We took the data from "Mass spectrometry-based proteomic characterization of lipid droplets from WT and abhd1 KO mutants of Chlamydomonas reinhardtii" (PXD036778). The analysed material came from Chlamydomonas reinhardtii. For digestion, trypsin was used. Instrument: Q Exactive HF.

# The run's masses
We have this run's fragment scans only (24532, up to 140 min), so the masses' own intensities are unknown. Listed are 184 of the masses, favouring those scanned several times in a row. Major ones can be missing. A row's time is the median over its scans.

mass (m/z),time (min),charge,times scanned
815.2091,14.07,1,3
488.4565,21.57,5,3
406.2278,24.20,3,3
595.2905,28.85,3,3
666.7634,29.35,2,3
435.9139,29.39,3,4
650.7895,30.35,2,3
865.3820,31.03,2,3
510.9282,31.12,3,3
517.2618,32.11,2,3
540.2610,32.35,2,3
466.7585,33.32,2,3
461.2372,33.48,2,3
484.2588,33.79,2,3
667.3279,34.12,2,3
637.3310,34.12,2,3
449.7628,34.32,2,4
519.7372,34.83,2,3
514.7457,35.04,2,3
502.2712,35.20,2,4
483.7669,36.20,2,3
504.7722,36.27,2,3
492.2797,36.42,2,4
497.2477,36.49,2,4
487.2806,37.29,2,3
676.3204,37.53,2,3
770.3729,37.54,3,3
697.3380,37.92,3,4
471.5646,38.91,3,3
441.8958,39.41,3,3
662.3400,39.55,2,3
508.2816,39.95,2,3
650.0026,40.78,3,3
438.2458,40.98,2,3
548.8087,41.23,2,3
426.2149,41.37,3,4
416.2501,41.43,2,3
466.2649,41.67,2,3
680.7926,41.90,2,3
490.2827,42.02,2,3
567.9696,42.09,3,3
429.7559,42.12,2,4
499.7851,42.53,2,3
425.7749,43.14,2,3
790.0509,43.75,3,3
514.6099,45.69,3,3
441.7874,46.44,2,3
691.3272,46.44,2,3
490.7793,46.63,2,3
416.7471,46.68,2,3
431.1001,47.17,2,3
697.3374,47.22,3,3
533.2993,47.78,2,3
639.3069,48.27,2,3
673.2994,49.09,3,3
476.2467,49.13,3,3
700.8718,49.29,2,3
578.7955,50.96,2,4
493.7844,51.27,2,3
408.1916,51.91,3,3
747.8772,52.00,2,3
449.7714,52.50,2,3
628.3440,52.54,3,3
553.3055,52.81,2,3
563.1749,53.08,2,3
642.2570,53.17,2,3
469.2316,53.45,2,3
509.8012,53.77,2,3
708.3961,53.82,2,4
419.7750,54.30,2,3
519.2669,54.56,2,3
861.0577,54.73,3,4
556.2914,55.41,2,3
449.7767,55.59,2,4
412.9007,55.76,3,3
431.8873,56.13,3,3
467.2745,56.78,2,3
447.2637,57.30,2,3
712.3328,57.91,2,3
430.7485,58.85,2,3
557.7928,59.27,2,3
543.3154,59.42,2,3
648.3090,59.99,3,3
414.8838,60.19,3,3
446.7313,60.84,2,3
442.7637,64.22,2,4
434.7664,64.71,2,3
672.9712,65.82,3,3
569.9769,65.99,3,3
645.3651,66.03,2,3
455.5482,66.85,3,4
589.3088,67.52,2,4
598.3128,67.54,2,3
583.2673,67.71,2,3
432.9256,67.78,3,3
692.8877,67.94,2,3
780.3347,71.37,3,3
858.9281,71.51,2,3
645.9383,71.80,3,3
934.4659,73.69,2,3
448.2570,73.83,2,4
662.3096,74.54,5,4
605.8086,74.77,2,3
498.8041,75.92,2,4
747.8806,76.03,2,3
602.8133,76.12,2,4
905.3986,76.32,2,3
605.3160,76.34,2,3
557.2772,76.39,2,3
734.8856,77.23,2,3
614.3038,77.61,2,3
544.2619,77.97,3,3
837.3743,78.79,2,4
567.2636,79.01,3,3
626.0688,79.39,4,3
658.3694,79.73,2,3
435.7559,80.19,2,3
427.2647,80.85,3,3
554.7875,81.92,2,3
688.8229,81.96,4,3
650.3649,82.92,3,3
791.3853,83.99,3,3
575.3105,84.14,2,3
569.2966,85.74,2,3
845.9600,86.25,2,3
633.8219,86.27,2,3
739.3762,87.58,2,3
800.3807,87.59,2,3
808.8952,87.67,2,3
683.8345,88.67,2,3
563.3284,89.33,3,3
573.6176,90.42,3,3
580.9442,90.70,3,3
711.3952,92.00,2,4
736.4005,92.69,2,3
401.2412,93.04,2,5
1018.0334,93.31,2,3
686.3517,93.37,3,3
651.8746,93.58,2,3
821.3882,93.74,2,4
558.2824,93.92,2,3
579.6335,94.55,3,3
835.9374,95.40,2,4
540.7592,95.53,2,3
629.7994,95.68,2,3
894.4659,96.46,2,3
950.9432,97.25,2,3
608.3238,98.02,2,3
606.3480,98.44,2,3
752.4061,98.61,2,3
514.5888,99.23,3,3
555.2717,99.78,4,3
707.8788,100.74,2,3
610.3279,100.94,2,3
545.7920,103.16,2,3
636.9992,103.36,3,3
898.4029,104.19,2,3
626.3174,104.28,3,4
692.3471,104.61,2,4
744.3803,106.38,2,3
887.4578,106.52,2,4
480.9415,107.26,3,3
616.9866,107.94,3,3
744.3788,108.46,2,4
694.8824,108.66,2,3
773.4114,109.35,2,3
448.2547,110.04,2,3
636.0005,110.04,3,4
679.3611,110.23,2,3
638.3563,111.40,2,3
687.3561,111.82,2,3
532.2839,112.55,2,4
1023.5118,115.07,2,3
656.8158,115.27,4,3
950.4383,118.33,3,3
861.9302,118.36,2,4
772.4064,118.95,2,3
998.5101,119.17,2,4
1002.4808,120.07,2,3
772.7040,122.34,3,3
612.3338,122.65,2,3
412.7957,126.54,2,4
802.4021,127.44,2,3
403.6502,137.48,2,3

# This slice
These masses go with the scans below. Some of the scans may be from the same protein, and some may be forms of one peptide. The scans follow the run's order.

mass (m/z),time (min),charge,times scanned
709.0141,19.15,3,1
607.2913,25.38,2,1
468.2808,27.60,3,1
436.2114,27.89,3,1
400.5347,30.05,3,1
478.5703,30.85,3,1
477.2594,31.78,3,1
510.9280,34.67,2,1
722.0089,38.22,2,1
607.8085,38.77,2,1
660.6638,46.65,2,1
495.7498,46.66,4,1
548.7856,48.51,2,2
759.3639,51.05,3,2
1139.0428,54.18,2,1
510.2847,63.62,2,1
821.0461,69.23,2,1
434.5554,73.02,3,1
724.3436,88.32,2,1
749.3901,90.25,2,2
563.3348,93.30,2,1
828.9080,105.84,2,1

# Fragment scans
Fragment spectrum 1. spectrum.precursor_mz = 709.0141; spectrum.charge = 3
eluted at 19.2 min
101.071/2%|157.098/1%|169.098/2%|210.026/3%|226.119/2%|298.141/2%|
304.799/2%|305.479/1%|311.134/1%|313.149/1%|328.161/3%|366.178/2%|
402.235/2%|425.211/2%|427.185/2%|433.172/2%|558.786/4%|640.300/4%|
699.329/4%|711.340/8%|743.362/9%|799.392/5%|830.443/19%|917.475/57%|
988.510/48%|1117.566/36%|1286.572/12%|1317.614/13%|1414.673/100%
Proposed peptides:
#1 SPQAQQAPAEEASGSQRPASK	highly likely
Protein: Protein kinase domain-containing protein (CHLRE_02g113600v5, A0A2K3E377)
Annotated peaks: 1414.673 y14, 917.475 y9, 988.510 y10, 1117.566 y11, 830.443 y8, 1317.614 y13, 743.362 y15^2+, 711.340 b7, 699.329 y14-17^2+, 640.300 b6, 328.161 internal-QAQ, 298.141 internal-PAE, 226.119 internal-PQ, 425.211 internal-PQAQ, 366.178 b4-18, 402.235 y4, 169.098 internal-AP, 101.071 Q immonium, 313.149 b3, 157.098 a2

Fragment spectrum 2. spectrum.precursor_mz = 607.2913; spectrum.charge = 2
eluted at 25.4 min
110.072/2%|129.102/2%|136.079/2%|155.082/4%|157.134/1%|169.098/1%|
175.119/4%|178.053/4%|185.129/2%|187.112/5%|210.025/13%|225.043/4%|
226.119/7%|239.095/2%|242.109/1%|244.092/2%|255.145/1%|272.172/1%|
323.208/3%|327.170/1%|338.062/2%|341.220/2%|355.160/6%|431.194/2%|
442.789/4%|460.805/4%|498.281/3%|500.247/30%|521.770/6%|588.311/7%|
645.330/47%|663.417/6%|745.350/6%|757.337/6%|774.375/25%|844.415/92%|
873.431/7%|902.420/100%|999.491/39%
Proposed peptides:
#1 DVPGAEGSTGAPR	almost certain
Protein: Protein ENHANCED DISEASE RESISTANCE 2 C-terminal domain-containing protein (CHLRE_04g221050v5, A0A2K3DUC1)
Annotated peaks: 645.330 y7, 999.491 y11, 500.247 y11^2+, 774.375 y8, 588.311 y6, 226.119 internal-PGA, 355.160 internal-PGAE, 155.082 internal-PG, 175.119 y1, 255.145 y2-17, 272.172 y2, 169.098 internal-AP

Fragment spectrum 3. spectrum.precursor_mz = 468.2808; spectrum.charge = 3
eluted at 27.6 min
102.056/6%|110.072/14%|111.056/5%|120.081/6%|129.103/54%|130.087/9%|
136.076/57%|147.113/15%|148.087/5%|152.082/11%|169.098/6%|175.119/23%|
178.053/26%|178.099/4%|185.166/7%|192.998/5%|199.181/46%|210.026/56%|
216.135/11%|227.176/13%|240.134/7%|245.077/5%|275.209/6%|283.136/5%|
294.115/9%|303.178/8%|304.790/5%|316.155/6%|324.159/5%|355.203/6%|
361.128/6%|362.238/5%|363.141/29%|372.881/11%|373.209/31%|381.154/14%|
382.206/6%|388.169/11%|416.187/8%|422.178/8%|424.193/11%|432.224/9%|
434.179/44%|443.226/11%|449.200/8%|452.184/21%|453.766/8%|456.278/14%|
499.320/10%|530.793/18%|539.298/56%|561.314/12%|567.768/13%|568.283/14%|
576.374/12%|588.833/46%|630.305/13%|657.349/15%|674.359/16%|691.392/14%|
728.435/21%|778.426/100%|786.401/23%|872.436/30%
Proposed peptides:
#1 LLVGNKSDLTSKK	almost certain
Protein: GTP-binding protein YPTC1 (YPTC1, Q39571)
Annotated peaks: 778.426 y7, 539.298 y10^2+, 129.103 y1-18, 588.833 y11^2+, 199.181 a2, 530.793 y10-17^2+, 674.359 y6-17, 147.113 y1, 691.392 y6, 227.176 b2, 576.374 y5, 130.087 y1-17, 453.766 y8^2+, 275.209 y2, 362.238 y3

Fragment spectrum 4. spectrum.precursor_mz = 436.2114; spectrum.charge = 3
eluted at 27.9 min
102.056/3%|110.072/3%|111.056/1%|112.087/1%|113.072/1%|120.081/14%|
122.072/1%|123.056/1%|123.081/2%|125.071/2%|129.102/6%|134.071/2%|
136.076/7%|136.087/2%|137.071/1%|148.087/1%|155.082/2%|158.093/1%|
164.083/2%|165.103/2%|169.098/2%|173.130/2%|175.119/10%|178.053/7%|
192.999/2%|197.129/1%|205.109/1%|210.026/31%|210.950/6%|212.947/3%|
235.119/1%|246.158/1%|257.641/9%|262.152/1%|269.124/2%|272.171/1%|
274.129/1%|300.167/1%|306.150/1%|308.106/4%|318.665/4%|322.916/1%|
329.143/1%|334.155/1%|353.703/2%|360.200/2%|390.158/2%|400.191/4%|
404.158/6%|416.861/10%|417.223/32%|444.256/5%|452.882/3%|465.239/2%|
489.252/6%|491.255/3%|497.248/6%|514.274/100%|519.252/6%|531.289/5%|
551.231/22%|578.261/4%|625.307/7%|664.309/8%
Proposed peptides:
#1 FC[+57.0215]KDIEPGNAR	almost certain
Protein: Golgi apparatus protein 1 (CHLRE_12g512000v5, A0A2K3D2H8)
Annotated peaks: 514.274 y5, 417.223 y4, 551.231 b4, 120.081 F immonium, 175.119 y1, 257.641 y5^2+, 664.309 b5, 625.307 y6-18, 497.248 y5-17, 404.158 internal-C[+57.0215]KD, 308.106 b2, 400.191 y4-17, 491.255 y9-18^2+, 102.056 E immonium, 269.124 internal-PGN, 360.200 y3, 155.082 internal-PG, 158.093 y1-17, 246.158 y2, 112.087 R-17 immonium

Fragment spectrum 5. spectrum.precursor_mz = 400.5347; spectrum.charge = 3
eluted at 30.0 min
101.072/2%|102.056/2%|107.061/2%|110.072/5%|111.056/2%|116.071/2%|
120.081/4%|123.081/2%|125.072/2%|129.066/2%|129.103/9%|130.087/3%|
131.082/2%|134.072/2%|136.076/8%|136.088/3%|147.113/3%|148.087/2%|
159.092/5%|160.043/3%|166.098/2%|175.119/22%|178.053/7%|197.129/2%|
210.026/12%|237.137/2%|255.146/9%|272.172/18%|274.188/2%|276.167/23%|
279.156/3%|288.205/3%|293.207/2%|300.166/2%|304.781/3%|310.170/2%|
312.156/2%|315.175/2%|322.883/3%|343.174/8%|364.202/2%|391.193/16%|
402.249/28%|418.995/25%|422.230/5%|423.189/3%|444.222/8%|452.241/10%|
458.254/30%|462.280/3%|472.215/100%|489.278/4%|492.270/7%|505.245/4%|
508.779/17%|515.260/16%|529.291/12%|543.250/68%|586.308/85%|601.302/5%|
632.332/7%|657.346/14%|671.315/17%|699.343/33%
Proposed peptides:
#1 RGEEAAGAWPR	almost certain
Protein: Seipin (CHLRE_17g723850v5, A0A2K3CQH2)
Annotated peaks: 472.215 b4, 586.308 y5, 543.250 b5, 458.254 y3, 175.119 y1, 272.172 y2, 671.315 b7, 515.260 a5, 657.346 y6, 529.291 y4, 255.146 y2-17, 444.222 a4, 343.174 b3, 159.092 W immonium, 315.175 a3, 102.056 E immonium, 129.066 internal-AG, 101.072 internal-AG-28

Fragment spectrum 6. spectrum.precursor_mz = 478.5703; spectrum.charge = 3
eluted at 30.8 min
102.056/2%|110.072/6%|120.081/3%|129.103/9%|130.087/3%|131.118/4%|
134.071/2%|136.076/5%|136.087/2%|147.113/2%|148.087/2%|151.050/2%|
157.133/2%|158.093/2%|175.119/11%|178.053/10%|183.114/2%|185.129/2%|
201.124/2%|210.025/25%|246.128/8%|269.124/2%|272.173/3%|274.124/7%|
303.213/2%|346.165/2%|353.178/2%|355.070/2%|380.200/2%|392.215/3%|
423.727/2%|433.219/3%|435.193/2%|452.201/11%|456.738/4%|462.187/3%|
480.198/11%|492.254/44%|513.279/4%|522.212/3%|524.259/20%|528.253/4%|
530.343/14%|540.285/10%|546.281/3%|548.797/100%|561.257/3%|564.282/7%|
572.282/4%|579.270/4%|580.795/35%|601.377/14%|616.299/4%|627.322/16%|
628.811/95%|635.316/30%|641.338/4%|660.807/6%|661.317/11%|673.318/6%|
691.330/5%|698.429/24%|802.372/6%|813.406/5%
Proposed peptides:
#1 LC[+57.0215]LAERPNM[+15.9949]ASR	highly likely
Protein: Golgi apparatus protein 1 (CHLRE_12g512000v5, A0A2K3D2H8)
Annotated peaks: 548.797 y10-64^2+, 628.811 y11-64^2+, 492.254 y9-64^2+, 580.795 y10^2+, 524.259 y9^2+, 627.322 y6-64, 175.119 y1, 246.128 a2, 274.124 b2, 660.807 y11^2+, 673.318 y6-18, 691.330 y6, 572.282 y10-17^2+, 158.093 y1-17, 102.056 E immonium, 346.165 y6^2+

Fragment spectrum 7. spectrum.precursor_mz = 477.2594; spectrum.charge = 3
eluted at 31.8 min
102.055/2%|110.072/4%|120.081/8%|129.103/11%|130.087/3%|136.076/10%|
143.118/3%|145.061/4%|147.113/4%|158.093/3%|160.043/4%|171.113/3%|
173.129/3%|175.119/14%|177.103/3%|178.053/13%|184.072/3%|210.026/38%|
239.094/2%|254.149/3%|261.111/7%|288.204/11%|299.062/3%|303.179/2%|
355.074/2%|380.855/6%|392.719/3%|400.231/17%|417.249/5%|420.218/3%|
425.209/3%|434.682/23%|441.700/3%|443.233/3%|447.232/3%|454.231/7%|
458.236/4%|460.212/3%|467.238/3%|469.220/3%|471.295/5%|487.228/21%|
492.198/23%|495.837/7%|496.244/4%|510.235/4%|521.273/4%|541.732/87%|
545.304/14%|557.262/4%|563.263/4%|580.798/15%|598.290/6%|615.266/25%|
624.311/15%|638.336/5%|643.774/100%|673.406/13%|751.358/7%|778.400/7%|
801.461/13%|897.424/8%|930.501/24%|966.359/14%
Proposed peptides:
#1 VGLTEEQKQEIR	almost certain
Protein: Caltractin (P05434)
Annotated peaks: 930.501 y7, 580.798 y9^2+, 175.119 y1, 545.304 y4, 801.461 y6, 673.406 y5, 288.204 y2, 129.103 a2, 417.249 y3, 521.273 y8-18^2+, 443.233 b8^2+, 158.093 y1-17, 392.719 y6-17^2+, 102.055 E immonium

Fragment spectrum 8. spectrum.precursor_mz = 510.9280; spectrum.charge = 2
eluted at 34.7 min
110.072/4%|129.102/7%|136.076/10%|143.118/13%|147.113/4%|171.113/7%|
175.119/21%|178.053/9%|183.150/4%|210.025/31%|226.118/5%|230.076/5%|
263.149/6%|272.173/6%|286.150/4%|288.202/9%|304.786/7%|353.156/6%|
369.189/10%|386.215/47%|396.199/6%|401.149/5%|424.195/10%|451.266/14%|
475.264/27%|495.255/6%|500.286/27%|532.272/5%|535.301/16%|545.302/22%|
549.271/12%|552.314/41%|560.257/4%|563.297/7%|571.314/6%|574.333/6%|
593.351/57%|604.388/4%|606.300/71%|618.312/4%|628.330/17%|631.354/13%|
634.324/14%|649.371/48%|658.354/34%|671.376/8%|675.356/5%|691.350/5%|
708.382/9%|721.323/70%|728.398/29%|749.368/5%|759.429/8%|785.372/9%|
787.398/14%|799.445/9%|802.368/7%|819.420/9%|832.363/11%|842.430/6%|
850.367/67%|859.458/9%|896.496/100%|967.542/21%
Proposed peptides: not identified

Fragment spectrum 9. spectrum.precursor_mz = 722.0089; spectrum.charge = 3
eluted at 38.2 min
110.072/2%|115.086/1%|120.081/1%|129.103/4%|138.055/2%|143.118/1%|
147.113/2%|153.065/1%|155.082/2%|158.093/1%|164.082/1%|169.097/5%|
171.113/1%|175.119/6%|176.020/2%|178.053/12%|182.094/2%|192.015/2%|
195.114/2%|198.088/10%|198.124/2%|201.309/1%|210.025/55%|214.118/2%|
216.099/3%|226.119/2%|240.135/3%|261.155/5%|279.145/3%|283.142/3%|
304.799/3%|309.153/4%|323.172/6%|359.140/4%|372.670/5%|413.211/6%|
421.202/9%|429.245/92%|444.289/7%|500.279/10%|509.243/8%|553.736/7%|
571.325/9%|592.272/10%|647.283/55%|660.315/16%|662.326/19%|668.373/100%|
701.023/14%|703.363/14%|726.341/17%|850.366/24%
Proposed peptides:
#1 GSAVAM[+15.9949]GGPPPPQAM[+15.9949]DPAAPANK	highly likely
Protein: Detergent resistant membrane protein-2 (Q1ALD6)
Annotated peaks: 668.373 y7, 429.245 y4, 647.283 b8, 662.326 y13^2+, 500.279 y5, 198.088 b3-18, 571.325 y6, 323.172 internal-PPQ, 261.155 y2, 169.097 internal-PA, 359.140 internal-M[+15.9949]GGP, 129.103 y1-18, 283.142 internal-PAN, 216.099 b3, 240.135 internal-PAA, 226.119 internal-PQ, 195.114 internal-PP, 155.082 internal-GP, 147.113 y1, 198.124 internal-PQ-28, 171.113 internal-AV, 143.118 internal-AV-28

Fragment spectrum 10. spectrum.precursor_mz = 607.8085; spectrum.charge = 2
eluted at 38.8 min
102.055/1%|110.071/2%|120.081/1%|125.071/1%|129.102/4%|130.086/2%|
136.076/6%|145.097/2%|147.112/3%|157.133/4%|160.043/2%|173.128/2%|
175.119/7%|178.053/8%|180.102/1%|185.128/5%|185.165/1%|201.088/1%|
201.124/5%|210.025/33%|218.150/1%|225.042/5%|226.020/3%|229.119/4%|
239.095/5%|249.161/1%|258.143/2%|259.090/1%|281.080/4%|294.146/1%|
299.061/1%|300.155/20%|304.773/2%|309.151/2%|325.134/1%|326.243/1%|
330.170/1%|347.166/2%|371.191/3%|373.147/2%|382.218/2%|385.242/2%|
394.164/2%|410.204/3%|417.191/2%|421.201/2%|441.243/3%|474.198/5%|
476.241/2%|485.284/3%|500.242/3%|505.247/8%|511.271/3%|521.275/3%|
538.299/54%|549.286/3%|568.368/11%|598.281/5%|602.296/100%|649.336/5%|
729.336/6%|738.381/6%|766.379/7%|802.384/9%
Proposed peptides:
#1 LADIAEPPNM[+15.9949]K	almost certain
Protein: Golgi apparatus protein 1 (CHLRE_12g512000v5, A0A2K3D2H8)
Annotated peaks: 602.296 y5, 538.299 y5-64, 300.155 b3, 505.247 y4, 738.381 y7-64, 185.128 b2, 157.133 a2, 129.102 y1-18, 441.243 y4-64, 147.112 y1, 371.191 internal-ADIA, 130.086 y1-17, 294.146 y2, 102.055 E immonium

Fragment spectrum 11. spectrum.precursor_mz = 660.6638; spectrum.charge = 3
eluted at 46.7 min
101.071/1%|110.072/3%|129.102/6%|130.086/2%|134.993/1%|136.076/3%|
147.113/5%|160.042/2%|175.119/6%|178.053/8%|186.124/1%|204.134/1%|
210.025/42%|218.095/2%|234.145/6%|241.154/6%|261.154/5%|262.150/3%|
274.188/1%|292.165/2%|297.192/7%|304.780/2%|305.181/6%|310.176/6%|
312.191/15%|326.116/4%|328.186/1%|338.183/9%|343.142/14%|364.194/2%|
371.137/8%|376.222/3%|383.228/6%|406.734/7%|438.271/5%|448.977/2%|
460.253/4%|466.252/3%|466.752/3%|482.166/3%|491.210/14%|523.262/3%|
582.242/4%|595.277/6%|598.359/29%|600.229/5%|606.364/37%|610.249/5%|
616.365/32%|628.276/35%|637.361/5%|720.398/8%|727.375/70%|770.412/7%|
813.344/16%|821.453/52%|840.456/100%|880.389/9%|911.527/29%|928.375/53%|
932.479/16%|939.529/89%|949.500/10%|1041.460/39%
Proposed peptides:
#1 IGEGRDVIVIDNAHDDGGK	almost certain
Protein: Ras-related protein YPTC6 (YPTC6, Q39572)
Annotated peaks: 840.456 b8, 939.529 b9, 727.375 b7, 928.375 y9, 1041.460 y10, 628.276 y6, 911.527 a9, 813.344 y8, 491.210 y5, 129.102 y1-18, 261.154 y3, 147.113 y1, 110.072 H immonium, 130.086 y1-17, 364.194 b7^2+, 186.124 y2-18, 328.186 internal-DVI, 204.134 y2

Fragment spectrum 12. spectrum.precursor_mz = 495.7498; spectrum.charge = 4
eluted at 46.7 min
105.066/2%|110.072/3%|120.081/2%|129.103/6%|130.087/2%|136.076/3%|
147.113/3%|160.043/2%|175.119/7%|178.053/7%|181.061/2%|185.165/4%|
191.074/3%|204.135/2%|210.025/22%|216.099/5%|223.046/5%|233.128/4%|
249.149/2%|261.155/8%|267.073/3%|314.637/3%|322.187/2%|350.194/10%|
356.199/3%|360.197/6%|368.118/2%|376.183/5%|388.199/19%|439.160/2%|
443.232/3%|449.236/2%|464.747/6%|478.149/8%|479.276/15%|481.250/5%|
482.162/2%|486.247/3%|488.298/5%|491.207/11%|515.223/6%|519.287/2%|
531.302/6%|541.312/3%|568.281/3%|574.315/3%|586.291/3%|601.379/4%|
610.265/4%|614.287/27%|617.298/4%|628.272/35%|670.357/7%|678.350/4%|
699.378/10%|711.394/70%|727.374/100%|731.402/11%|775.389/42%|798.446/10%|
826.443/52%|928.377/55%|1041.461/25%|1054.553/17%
The same neutral mass as scan 11, at another charge and at about the same time. The peaks in common include that scan's b7, y1, y2, y3, y5, y6, y9 and y10.
Proposed peptides:
#1 IGEGRDVIVIDNAHDDGGK	almost certain
Protein: Ras-related protein YPTC6 (YPTC6, Q39572)
Annotated peaks: 727.374 b7, 928.377 y9, 628.272 y6, 1041.461 y10, 491.207 y5, 699.378 a7, 261.155 y3, 129.103 y1-18, 376.183 y4, 610.265 y6-18, 147.113 y1, 110.072 H immonium, 314.637 y6^2+, 204.135 y2, 368.118 internal-HDD, 130.087 y1-17, 439.160 internal-AHDD

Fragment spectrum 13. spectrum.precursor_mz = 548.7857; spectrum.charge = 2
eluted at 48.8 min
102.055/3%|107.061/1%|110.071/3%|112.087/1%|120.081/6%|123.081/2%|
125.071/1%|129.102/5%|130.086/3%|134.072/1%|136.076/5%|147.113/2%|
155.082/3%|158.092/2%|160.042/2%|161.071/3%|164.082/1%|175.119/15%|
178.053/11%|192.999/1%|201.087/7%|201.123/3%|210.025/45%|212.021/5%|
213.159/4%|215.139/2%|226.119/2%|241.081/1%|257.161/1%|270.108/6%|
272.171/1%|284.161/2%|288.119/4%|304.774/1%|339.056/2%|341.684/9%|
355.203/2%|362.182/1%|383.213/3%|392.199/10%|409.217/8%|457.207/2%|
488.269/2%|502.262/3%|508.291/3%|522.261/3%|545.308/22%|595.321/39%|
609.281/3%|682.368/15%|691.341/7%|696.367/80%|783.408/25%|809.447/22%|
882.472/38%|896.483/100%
Proposed peptides:
#1 AESLTSVYAR	almost certain
Protein: Fanciful K+ uptake-b family transporter (CHLRE_02g080250v5, A0A2K3E0K3)
Annotated peaks: 896.483 y8, 696.367 y6, 595.321 y5, 809.447 y7, 175.119 y1, 392.199 y3-17, 409.217 y3, 201.087 b2, 270.108 b3-18, 136.076 Y immonium, 288.119 b3, 508.291 y4, 201.123 internal-SL, 102.055 E immonium, 158.092 y1-17, 215.139 internal-LT, 112.087 R-17 immonium

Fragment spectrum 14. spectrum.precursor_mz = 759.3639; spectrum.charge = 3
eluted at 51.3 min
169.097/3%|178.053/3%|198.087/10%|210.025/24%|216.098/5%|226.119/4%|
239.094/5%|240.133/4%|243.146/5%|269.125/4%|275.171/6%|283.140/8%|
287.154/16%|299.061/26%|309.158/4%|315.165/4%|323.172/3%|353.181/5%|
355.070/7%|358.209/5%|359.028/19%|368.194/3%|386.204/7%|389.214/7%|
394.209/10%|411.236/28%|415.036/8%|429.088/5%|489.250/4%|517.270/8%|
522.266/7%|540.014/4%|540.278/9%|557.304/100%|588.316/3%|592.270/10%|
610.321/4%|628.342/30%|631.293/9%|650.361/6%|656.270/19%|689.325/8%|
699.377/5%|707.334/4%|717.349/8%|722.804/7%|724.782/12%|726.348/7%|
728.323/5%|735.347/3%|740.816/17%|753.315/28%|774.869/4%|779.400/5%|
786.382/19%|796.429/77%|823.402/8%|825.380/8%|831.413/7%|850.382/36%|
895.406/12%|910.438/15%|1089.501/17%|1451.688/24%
Proposed peptides:
#1 GSAVAMGGPPPPQAM[+15.9949]DPAAPANKQ	almost certain
Protein: Detergent resistant membrane protein-2 (Q1ALD6)
Annotated peaks: 557.304 y5, 796.429 y8, 628.342 y6, 411.236 internal-PANK, 1451.688 y14, 656.270 internal-PPQAM[+15.9949]D, 198.087 b3-18, 394.209 internal-PPQA, 631.293 b8, 540.278 y5-17, 823.402 y16^2+, 283.140 internal-PAN, 825.380 b10, 717.349 y14-18^2+, 389.214 y3, 726.348 y14^2+, 386.204 b5, 522.266 internal-PAAPAN, 275.171 y2, 216.098 b3, 243.146 internal-NK, 779.400 y8-17, 699.377 y7, 358.209 a5, 774.869 y15^2+, 226.119 internal-PQ, 315.165 b4, 309.158 internal-GGPP, 240.133 internal-PAA, 368.194 b5-18, 588.316 internal-PPPPQA, 323.172 internal-PPQ, 169.097 internal-PA

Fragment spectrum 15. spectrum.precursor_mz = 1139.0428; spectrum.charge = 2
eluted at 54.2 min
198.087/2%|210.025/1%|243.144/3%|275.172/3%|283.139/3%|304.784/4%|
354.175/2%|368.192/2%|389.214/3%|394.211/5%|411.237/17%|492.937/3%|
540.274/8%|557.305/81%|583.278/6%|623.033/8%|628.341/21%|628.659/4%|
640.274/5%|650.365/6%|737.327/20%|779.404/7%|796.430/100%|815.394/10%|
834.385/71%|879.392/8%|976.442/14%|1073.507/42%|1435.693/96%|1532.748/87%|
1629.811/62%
Proposed peptides:
#1 GSAVAM[+15.9949]GGPPPPQAMDPAAPANKQ picked at isotope +1	highly likely
Protein: Detergent resistant membrane protein-2 (Q1ALD6)
Annotated peaks: 796.430 y8, 1435.693 y14, 1532.748 y15, 557.305 y5, 1629.811 y16, 628.341 y6, 411.237 internal-PANK, 815.394 y16^2+, 540.274 y5-17, 779.404 y8-17, 394.211 internal-PPQA, 640.274 internal-PPQAMD, 243.144 internal-NK, 283.139 internal-PAN, 275.172 y2, 389.214 y3, 198.087 b3-18, 368.192 b5-18, 354.175 internal-APAN

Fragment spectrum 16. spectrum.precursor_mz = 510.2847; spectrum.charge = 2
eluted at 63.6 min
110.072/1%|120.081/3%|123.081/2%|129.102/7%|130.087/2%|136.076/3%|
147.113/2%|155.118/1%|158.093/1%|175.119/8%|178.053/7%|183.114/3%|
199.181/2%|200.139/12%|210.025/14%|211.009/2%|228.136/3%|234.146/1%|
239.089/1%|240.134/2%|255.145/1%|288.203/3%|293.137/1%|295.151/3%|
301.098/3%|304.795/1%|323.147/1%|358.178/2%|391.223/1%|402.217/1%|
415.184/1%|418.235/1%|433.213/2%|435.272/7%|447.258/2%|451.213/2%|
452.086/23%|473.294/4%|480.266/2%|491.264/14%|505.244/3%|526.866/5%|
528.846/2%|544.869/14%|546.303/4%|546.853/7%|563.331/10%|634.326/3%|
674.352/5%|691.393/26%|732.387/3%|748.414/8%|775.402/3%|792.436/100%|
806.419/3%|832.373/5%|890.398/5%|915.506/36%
Proposed peptides:
#1 NLTQQFIR	almost certain
Protein: Uncharacterized protein (CHLRE_12g507450v5, A8IK60)
Annotated peaks: 792.436 y6, 691.393 y5, 200.139 a2, 563.331 y4, 175.119 y1, 435.272 y3, 546.303 y4-17, 120.081 F immonium, 775.402 y6-17, 228.136 b2, 505.244 internal-TQQF, 288.203 y2, 158.093 y1-17

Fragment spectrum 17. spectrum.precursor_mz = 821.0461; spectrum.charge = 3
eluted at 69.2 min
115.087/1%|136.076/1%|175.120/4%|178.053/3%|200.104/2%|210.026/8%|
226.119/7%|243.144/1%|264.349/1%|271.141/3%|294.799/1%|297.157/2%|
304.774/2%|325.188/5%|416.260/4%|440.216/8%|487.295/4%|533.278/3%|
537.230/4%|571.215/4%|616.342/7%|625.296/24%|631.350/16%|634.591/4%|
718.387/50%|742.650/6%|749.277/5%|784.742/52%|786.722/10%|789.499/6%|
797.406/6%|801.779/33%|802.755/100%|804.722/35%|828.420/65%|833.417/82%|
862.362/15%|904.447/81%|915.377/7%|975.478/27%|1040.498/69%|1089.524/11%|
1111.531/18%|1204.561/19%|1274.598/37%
Proposed peptides:
#1 VGTSEC[+57.0215]DLAPQVDNAADSGSAAAVR	almost certain
Protein: Seipin (CHLRE_17g723850v5, A0A2K3CQH2)
Annotated peaks: 833.417 y9, 904.447 y10, 718.387 y8, 975.478 y11, 625.296 internal-PQVDNA, 1204.561 y13, 631.350 y7, 862.362 b8, 1089.524 y12, 440.216 internal-PQVD, 915.377 b9-18, 325.188 internal-PQV, 749.277 b7, 487.295 y5, 175.120 y1, 416.260 y4, 297.157 internal-APQ

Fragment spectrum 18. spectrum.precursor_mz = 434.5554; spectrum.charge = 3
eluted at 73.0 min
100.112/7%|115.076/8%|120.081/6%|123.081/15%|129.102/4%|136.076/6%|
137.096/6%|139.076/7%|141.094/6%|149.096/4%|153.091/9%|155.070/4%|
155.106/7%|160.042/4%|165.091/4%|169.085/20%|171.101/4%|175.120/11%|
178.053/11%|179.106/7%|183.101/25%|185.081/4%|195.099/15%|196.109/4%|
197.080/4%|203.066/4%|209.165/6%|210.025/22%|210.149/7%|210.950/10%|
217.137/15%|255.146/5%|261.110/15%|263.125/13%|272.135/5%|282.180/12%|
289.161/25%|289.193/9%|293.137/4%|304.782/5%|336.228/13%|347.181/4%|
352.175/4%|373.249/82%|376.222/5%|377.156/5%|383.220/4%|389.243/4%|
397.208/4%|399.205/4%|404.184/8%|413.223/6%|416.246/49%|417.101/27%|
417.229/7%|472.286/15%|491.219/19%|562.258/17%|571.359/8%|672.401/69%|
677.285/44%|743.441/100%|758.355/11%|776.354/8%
Proposed peptides:
#1 MLPAIVDASDNR	almost certain
Protein: F-ATPase protein 6 (ATP6, Q8H2C1)
Annotated peaks: 677.285 y6, 289.161 y2, 491.219 y4, 562.258 y5, 217.137 a2, 758.355 y7-18, 175.120 y1, 776.354 y7, 404.184 y3, 413.223 b4, 272.135 y2-17

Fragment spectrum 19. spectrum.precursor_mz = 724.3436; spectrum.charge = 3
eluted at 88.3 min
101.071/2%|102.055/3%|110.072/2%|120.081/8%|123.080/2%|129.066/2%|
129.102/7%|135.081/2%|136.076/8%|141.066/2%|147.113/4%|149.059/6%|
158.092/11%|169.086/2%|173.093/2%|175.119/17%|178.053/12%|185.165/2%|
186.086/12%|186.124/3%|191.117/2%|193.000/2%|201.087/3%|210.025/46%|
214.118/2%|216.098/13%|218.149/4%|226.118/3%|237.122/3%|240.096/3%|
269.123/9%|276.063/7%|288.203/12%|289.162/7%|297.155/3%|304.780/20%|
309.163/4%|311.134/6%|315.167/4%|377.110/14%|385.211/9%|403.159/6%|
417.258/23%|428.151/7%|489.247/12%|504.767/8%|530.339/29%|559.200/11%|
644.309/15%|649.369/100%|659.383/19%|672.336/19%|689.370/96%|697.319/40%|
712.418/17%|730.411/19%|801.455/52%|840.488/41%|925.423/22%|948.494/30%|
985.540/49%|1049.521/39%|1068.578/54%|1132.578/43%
Proposed peptides:
#1 NATNVEQAFM[+15.9949]TM[+15.9949]AAEIKNR	almost certain
Protein: GTP-binding protein YPTC1 (YPTC1, Q39571)
Annotated peaks: 801.455 y7, 985.540 y9-64, 1132.578 y10-64, 948.494 y8, 530.339 y4, 417.258 y3, 659.383 y5, 730.411 y6, 672.336 y11^2+, 175.119 y1, 712.418 y6-18, 186.086 b2, 158.092 a2, 269.123 b3-18, 120.081 F immonium, 289.162 y2, 315.167 internal-TNV, 297.155 internal-TNV-18, 102.055 E immonium, 101.071 Q immonium

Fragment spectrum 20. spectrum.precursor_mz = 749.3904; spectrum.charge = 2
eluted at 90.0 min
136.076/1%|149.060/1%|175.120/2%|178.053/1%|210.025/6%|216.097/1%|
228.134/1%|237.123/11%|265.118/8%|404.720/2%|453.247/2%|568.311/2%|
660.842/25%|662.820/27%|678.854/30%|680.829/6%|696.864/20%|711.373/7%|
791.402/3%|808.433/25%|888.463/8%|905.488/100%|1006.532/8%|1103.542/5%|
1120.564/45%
Proposed peptides:
#1 TYINTPPPYLYR	almost certain
Protein: Seipin (CHLRE_17g723850v5, A0A2K3CQH2)
Annotated peaks: 905.488 y7, 1120.564 y9, 808.433 y6, 237.123 a2, 1006.532 y8, 888.463 y7-17, 265.118 b2, 711.373 y5, 1103.542 y9-17, 791.402 y6-17, 453.247 y7^2+, 404.720 y6^2+, 175.120 y1, 568.311 internal-PPPYL, 136.076 Y immonium, 228.134 internal-IN, 216.097 internal-NT

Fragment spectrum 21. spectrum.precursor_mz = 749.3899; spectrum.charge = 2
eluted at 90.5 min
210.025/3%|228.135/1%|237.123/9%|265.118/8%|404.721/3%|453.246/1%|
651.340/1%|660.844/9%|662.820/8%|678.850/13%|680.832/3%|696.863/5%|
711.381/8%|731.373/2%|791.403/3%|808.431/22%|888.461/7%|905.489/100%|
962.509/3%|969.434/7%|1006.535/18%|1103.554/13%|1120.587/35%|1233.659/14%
Same precursor as scan 20. Recurring here: that scan's b2, y5, y6, y6^2+, y7, y7^2+, y8 and y9.
Proposed peptides:
#1 TYINTPPPYLYR	almost certain
Protein: Seipin (CHLRE_17g723850v5, A0A2K3CQH2)
Annotated peaks: 905.489 y7, 1120.587 y9, 808.431 y6, 1006.535 y8, 1233.659 y10, 1103.554 y9-17, 237.123 a2, 711.381 y5, 265.118 b2, 888.461 y7-17, 791.403 y6-17, 404.721 y6^2+, 731.373 internal-PPPYLY, 453.246 y7^2+, 228.135 internal-IN

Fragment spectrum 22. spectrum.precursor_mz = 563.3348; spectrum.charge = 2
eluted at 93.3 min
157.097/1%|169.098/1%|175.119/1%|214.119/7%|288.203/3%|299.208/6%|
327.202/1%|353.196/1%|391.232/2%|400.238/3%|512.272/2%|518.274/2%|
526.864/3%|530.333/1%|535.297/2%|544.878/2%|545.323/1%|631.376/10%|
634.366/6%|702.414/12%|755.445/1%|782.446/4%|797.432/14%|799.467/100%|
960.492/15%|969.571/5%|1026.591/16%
Proposed peptides:
#1 VGGLPATLELR	almost certain
Protein: Bacterial surface antigen (D15) domain-containing protein (CHLRE_06g308900v5, A0A2K3DRJ6)
Annotated peaks: 799.467 y7, 1026.591 y10, 702.414 y6, 631.376 y5, 214.119 b3, 299.208 a4, 969.571 y9, 782.446 y7-17, 400.238 y7^2+, 288.203 y2, 512.272 internal-PATLE, 391.232 y7-18^2+, 530.333 y4, 157.097 b2, 169.098 internal-PA, 175.119 y1, 327.202 b4

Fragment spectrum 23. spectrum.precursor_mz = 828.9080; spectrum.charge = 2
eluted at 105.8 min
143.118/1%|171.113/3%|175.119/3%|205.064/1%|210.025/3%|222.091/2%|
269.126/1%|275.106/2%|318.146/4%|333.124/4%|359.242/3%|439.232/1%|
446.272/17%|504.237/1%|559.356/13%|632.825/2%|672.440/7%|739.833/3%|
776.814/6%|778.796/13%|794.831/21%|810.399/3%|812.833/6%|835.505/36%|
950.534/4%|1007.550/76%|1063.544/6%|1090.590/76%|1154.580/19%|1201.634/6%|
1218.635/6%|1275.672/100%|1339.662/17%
Proposed peptides:
#1 AVM[+15.9949]GQM[+15.9949]GDYLLSALR	almost certain
Protein: Bacterial surface antigen (D15) domain-containing protein (CHLRE_06g308900v5, A0A2K3DRJ6)
Annotated peaks: 1275.672 y12-64, 1090.590 y10-64, 1007.550 y9, 835.505 y7, 1154.580 y10, 446.272 y4, 1339.662 y12, 559.356 y5, 672.440 y6, 950.534 y8, 318.146 b3, 333.124 internal-M[+15.9949]GQ, 171.113 b2, 359.242 y3, 175.119 y1, 632.825 y11-18^2+, 439.232 b5-64, 143.118 a2, 205.064 internal-M[+15.9949]G

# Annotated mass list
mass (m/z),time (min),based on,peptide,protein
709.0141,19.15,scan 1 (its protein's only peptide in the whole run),SPQAQQAPAEEASGSQRPASK,Protein kinase domain-containing protein (A0A2K3E377) (rests on one peptide)
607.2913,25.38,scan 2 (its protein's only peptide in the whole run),DVPGAEGSTGAPR,Protein ENHANCED DISEASE RESISTANCE 2 C-terminal domain-containing protein (A0A2K3DUC1) (rests on one peptide)
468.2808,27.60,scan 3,LLVGNKSDLTSKK,YPTC1
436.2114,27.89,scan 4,FC[+57.0215]KDIEPGNAR,Golgi apparatus protein 1 (A0A2K3D2H8)
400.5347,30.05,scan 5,RGEEAAGAWPR,Seipin (A0A2K3CQH2)
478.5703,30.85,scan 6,LC[+57.0215]LAERPNM[+15.9949]ASR,Golgi apparatus protein 1 (A0A2K3D2H8)
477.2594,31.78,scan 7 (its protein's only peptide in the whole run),VGLTEEQKQEIR,Caltractin (P05434) (rests on one peptide)
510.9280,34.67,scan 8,unknown,-
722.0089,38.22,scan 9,GSAVAM[+15.9949]GGPPPPQAM[+15.9949]DPAAPANK,Detergent resistant membrane protein-2 (Q1ALD6)
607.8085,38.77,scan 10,LADIAEPPNM[+15.9949]K,Golgi apparatus protein 1 (A0A2K3D2H8)
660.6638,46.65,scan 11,IGEGRDVIVIDNAHDDGGK,YPTC6
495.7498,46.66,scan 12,IGEGRDVIVIDNAHDDGGK,YPTC6
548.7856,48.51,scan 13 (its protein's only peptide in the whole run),AESLTSVYAR,Fanciful K+ uptake-b family transporter (A0A2K3E0K3) (rests on one peptide)
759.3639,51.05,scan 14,GSAVAMGGPPPPQAM[+15.9949]DPAAPANKQ,Detergent resistant membrane protein-2 (Q1ALD6)
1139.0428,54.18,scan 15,GSAVAM[+15.9949]GGPPPPQAMDPAAPANKQ picked at isotope +1,Detergent resistant membrane protein-2 (Q1ALD6)
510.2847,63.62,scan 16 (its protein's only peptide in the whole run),NLTQQFIR,Uncharacterized protein (A8IK60) (rests on one peptide)
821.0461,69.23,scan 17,VGTSEC[+57.0215]DLAPQVDNAADSGSAAAVR,Seipin (A0A2K3CQH2)
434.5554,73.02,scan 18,MLPAIVDASDNR,ATP6
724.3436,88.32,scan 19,NATNVEQAFM[+15.9949]TM[+15.9949]AAEIKNR,YPTC1
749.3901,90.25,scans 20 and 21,TYINTPPPYLYR,Seipin (A0A2K3CQH2)
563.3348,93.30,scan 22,VGGLPATLELR,Bacterial surface antigen (D15) domain-containing protein (A0A2K3DRJ6)
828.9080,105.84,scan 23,AVM[+15.9949]GQM[+15.9949]GDYLLSALR,Bacterial surface antigen (D15) domain-containing protein (A0A2K3DRJ6)

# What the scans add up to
- Scans 3 and 19: 2 peptides of GTP-binding protein YPTC1 (YPTC1, Q39571). These scans cover residues 117-129 and 154-172 of its 203 residues.
- Scans 4, 6 and 10: 3 peptides of Golgi apparatus protein 1 (CHLRE_12g512000v5, A0A2K3D2H8). These scans cover residues 454-464, 939-950 and 998-1008 of its 1094 residues.
- Scans 5, 17, 20 and 21: 3 peptides of Seipin (CHLRE_17g723850v5, A0A2K3CQH2). These scans cover residues 142-153, 510-520 and 567-591 of its 600 residues.
- Scans 9, 14 and 15: 2 peptides of Detergent resistant membrane protein-2 (Q1ALD6). These scans cover residues 128-151 of its 151 residues.
- Scans 22 and 23: 2 peptides of Bacterial surface antigen (D15) domain-containing protein (CHLRE_06g308900v5, A0A2K3DRJ6). These scans cover residues 201-211 and 264-278 of its 541 residues.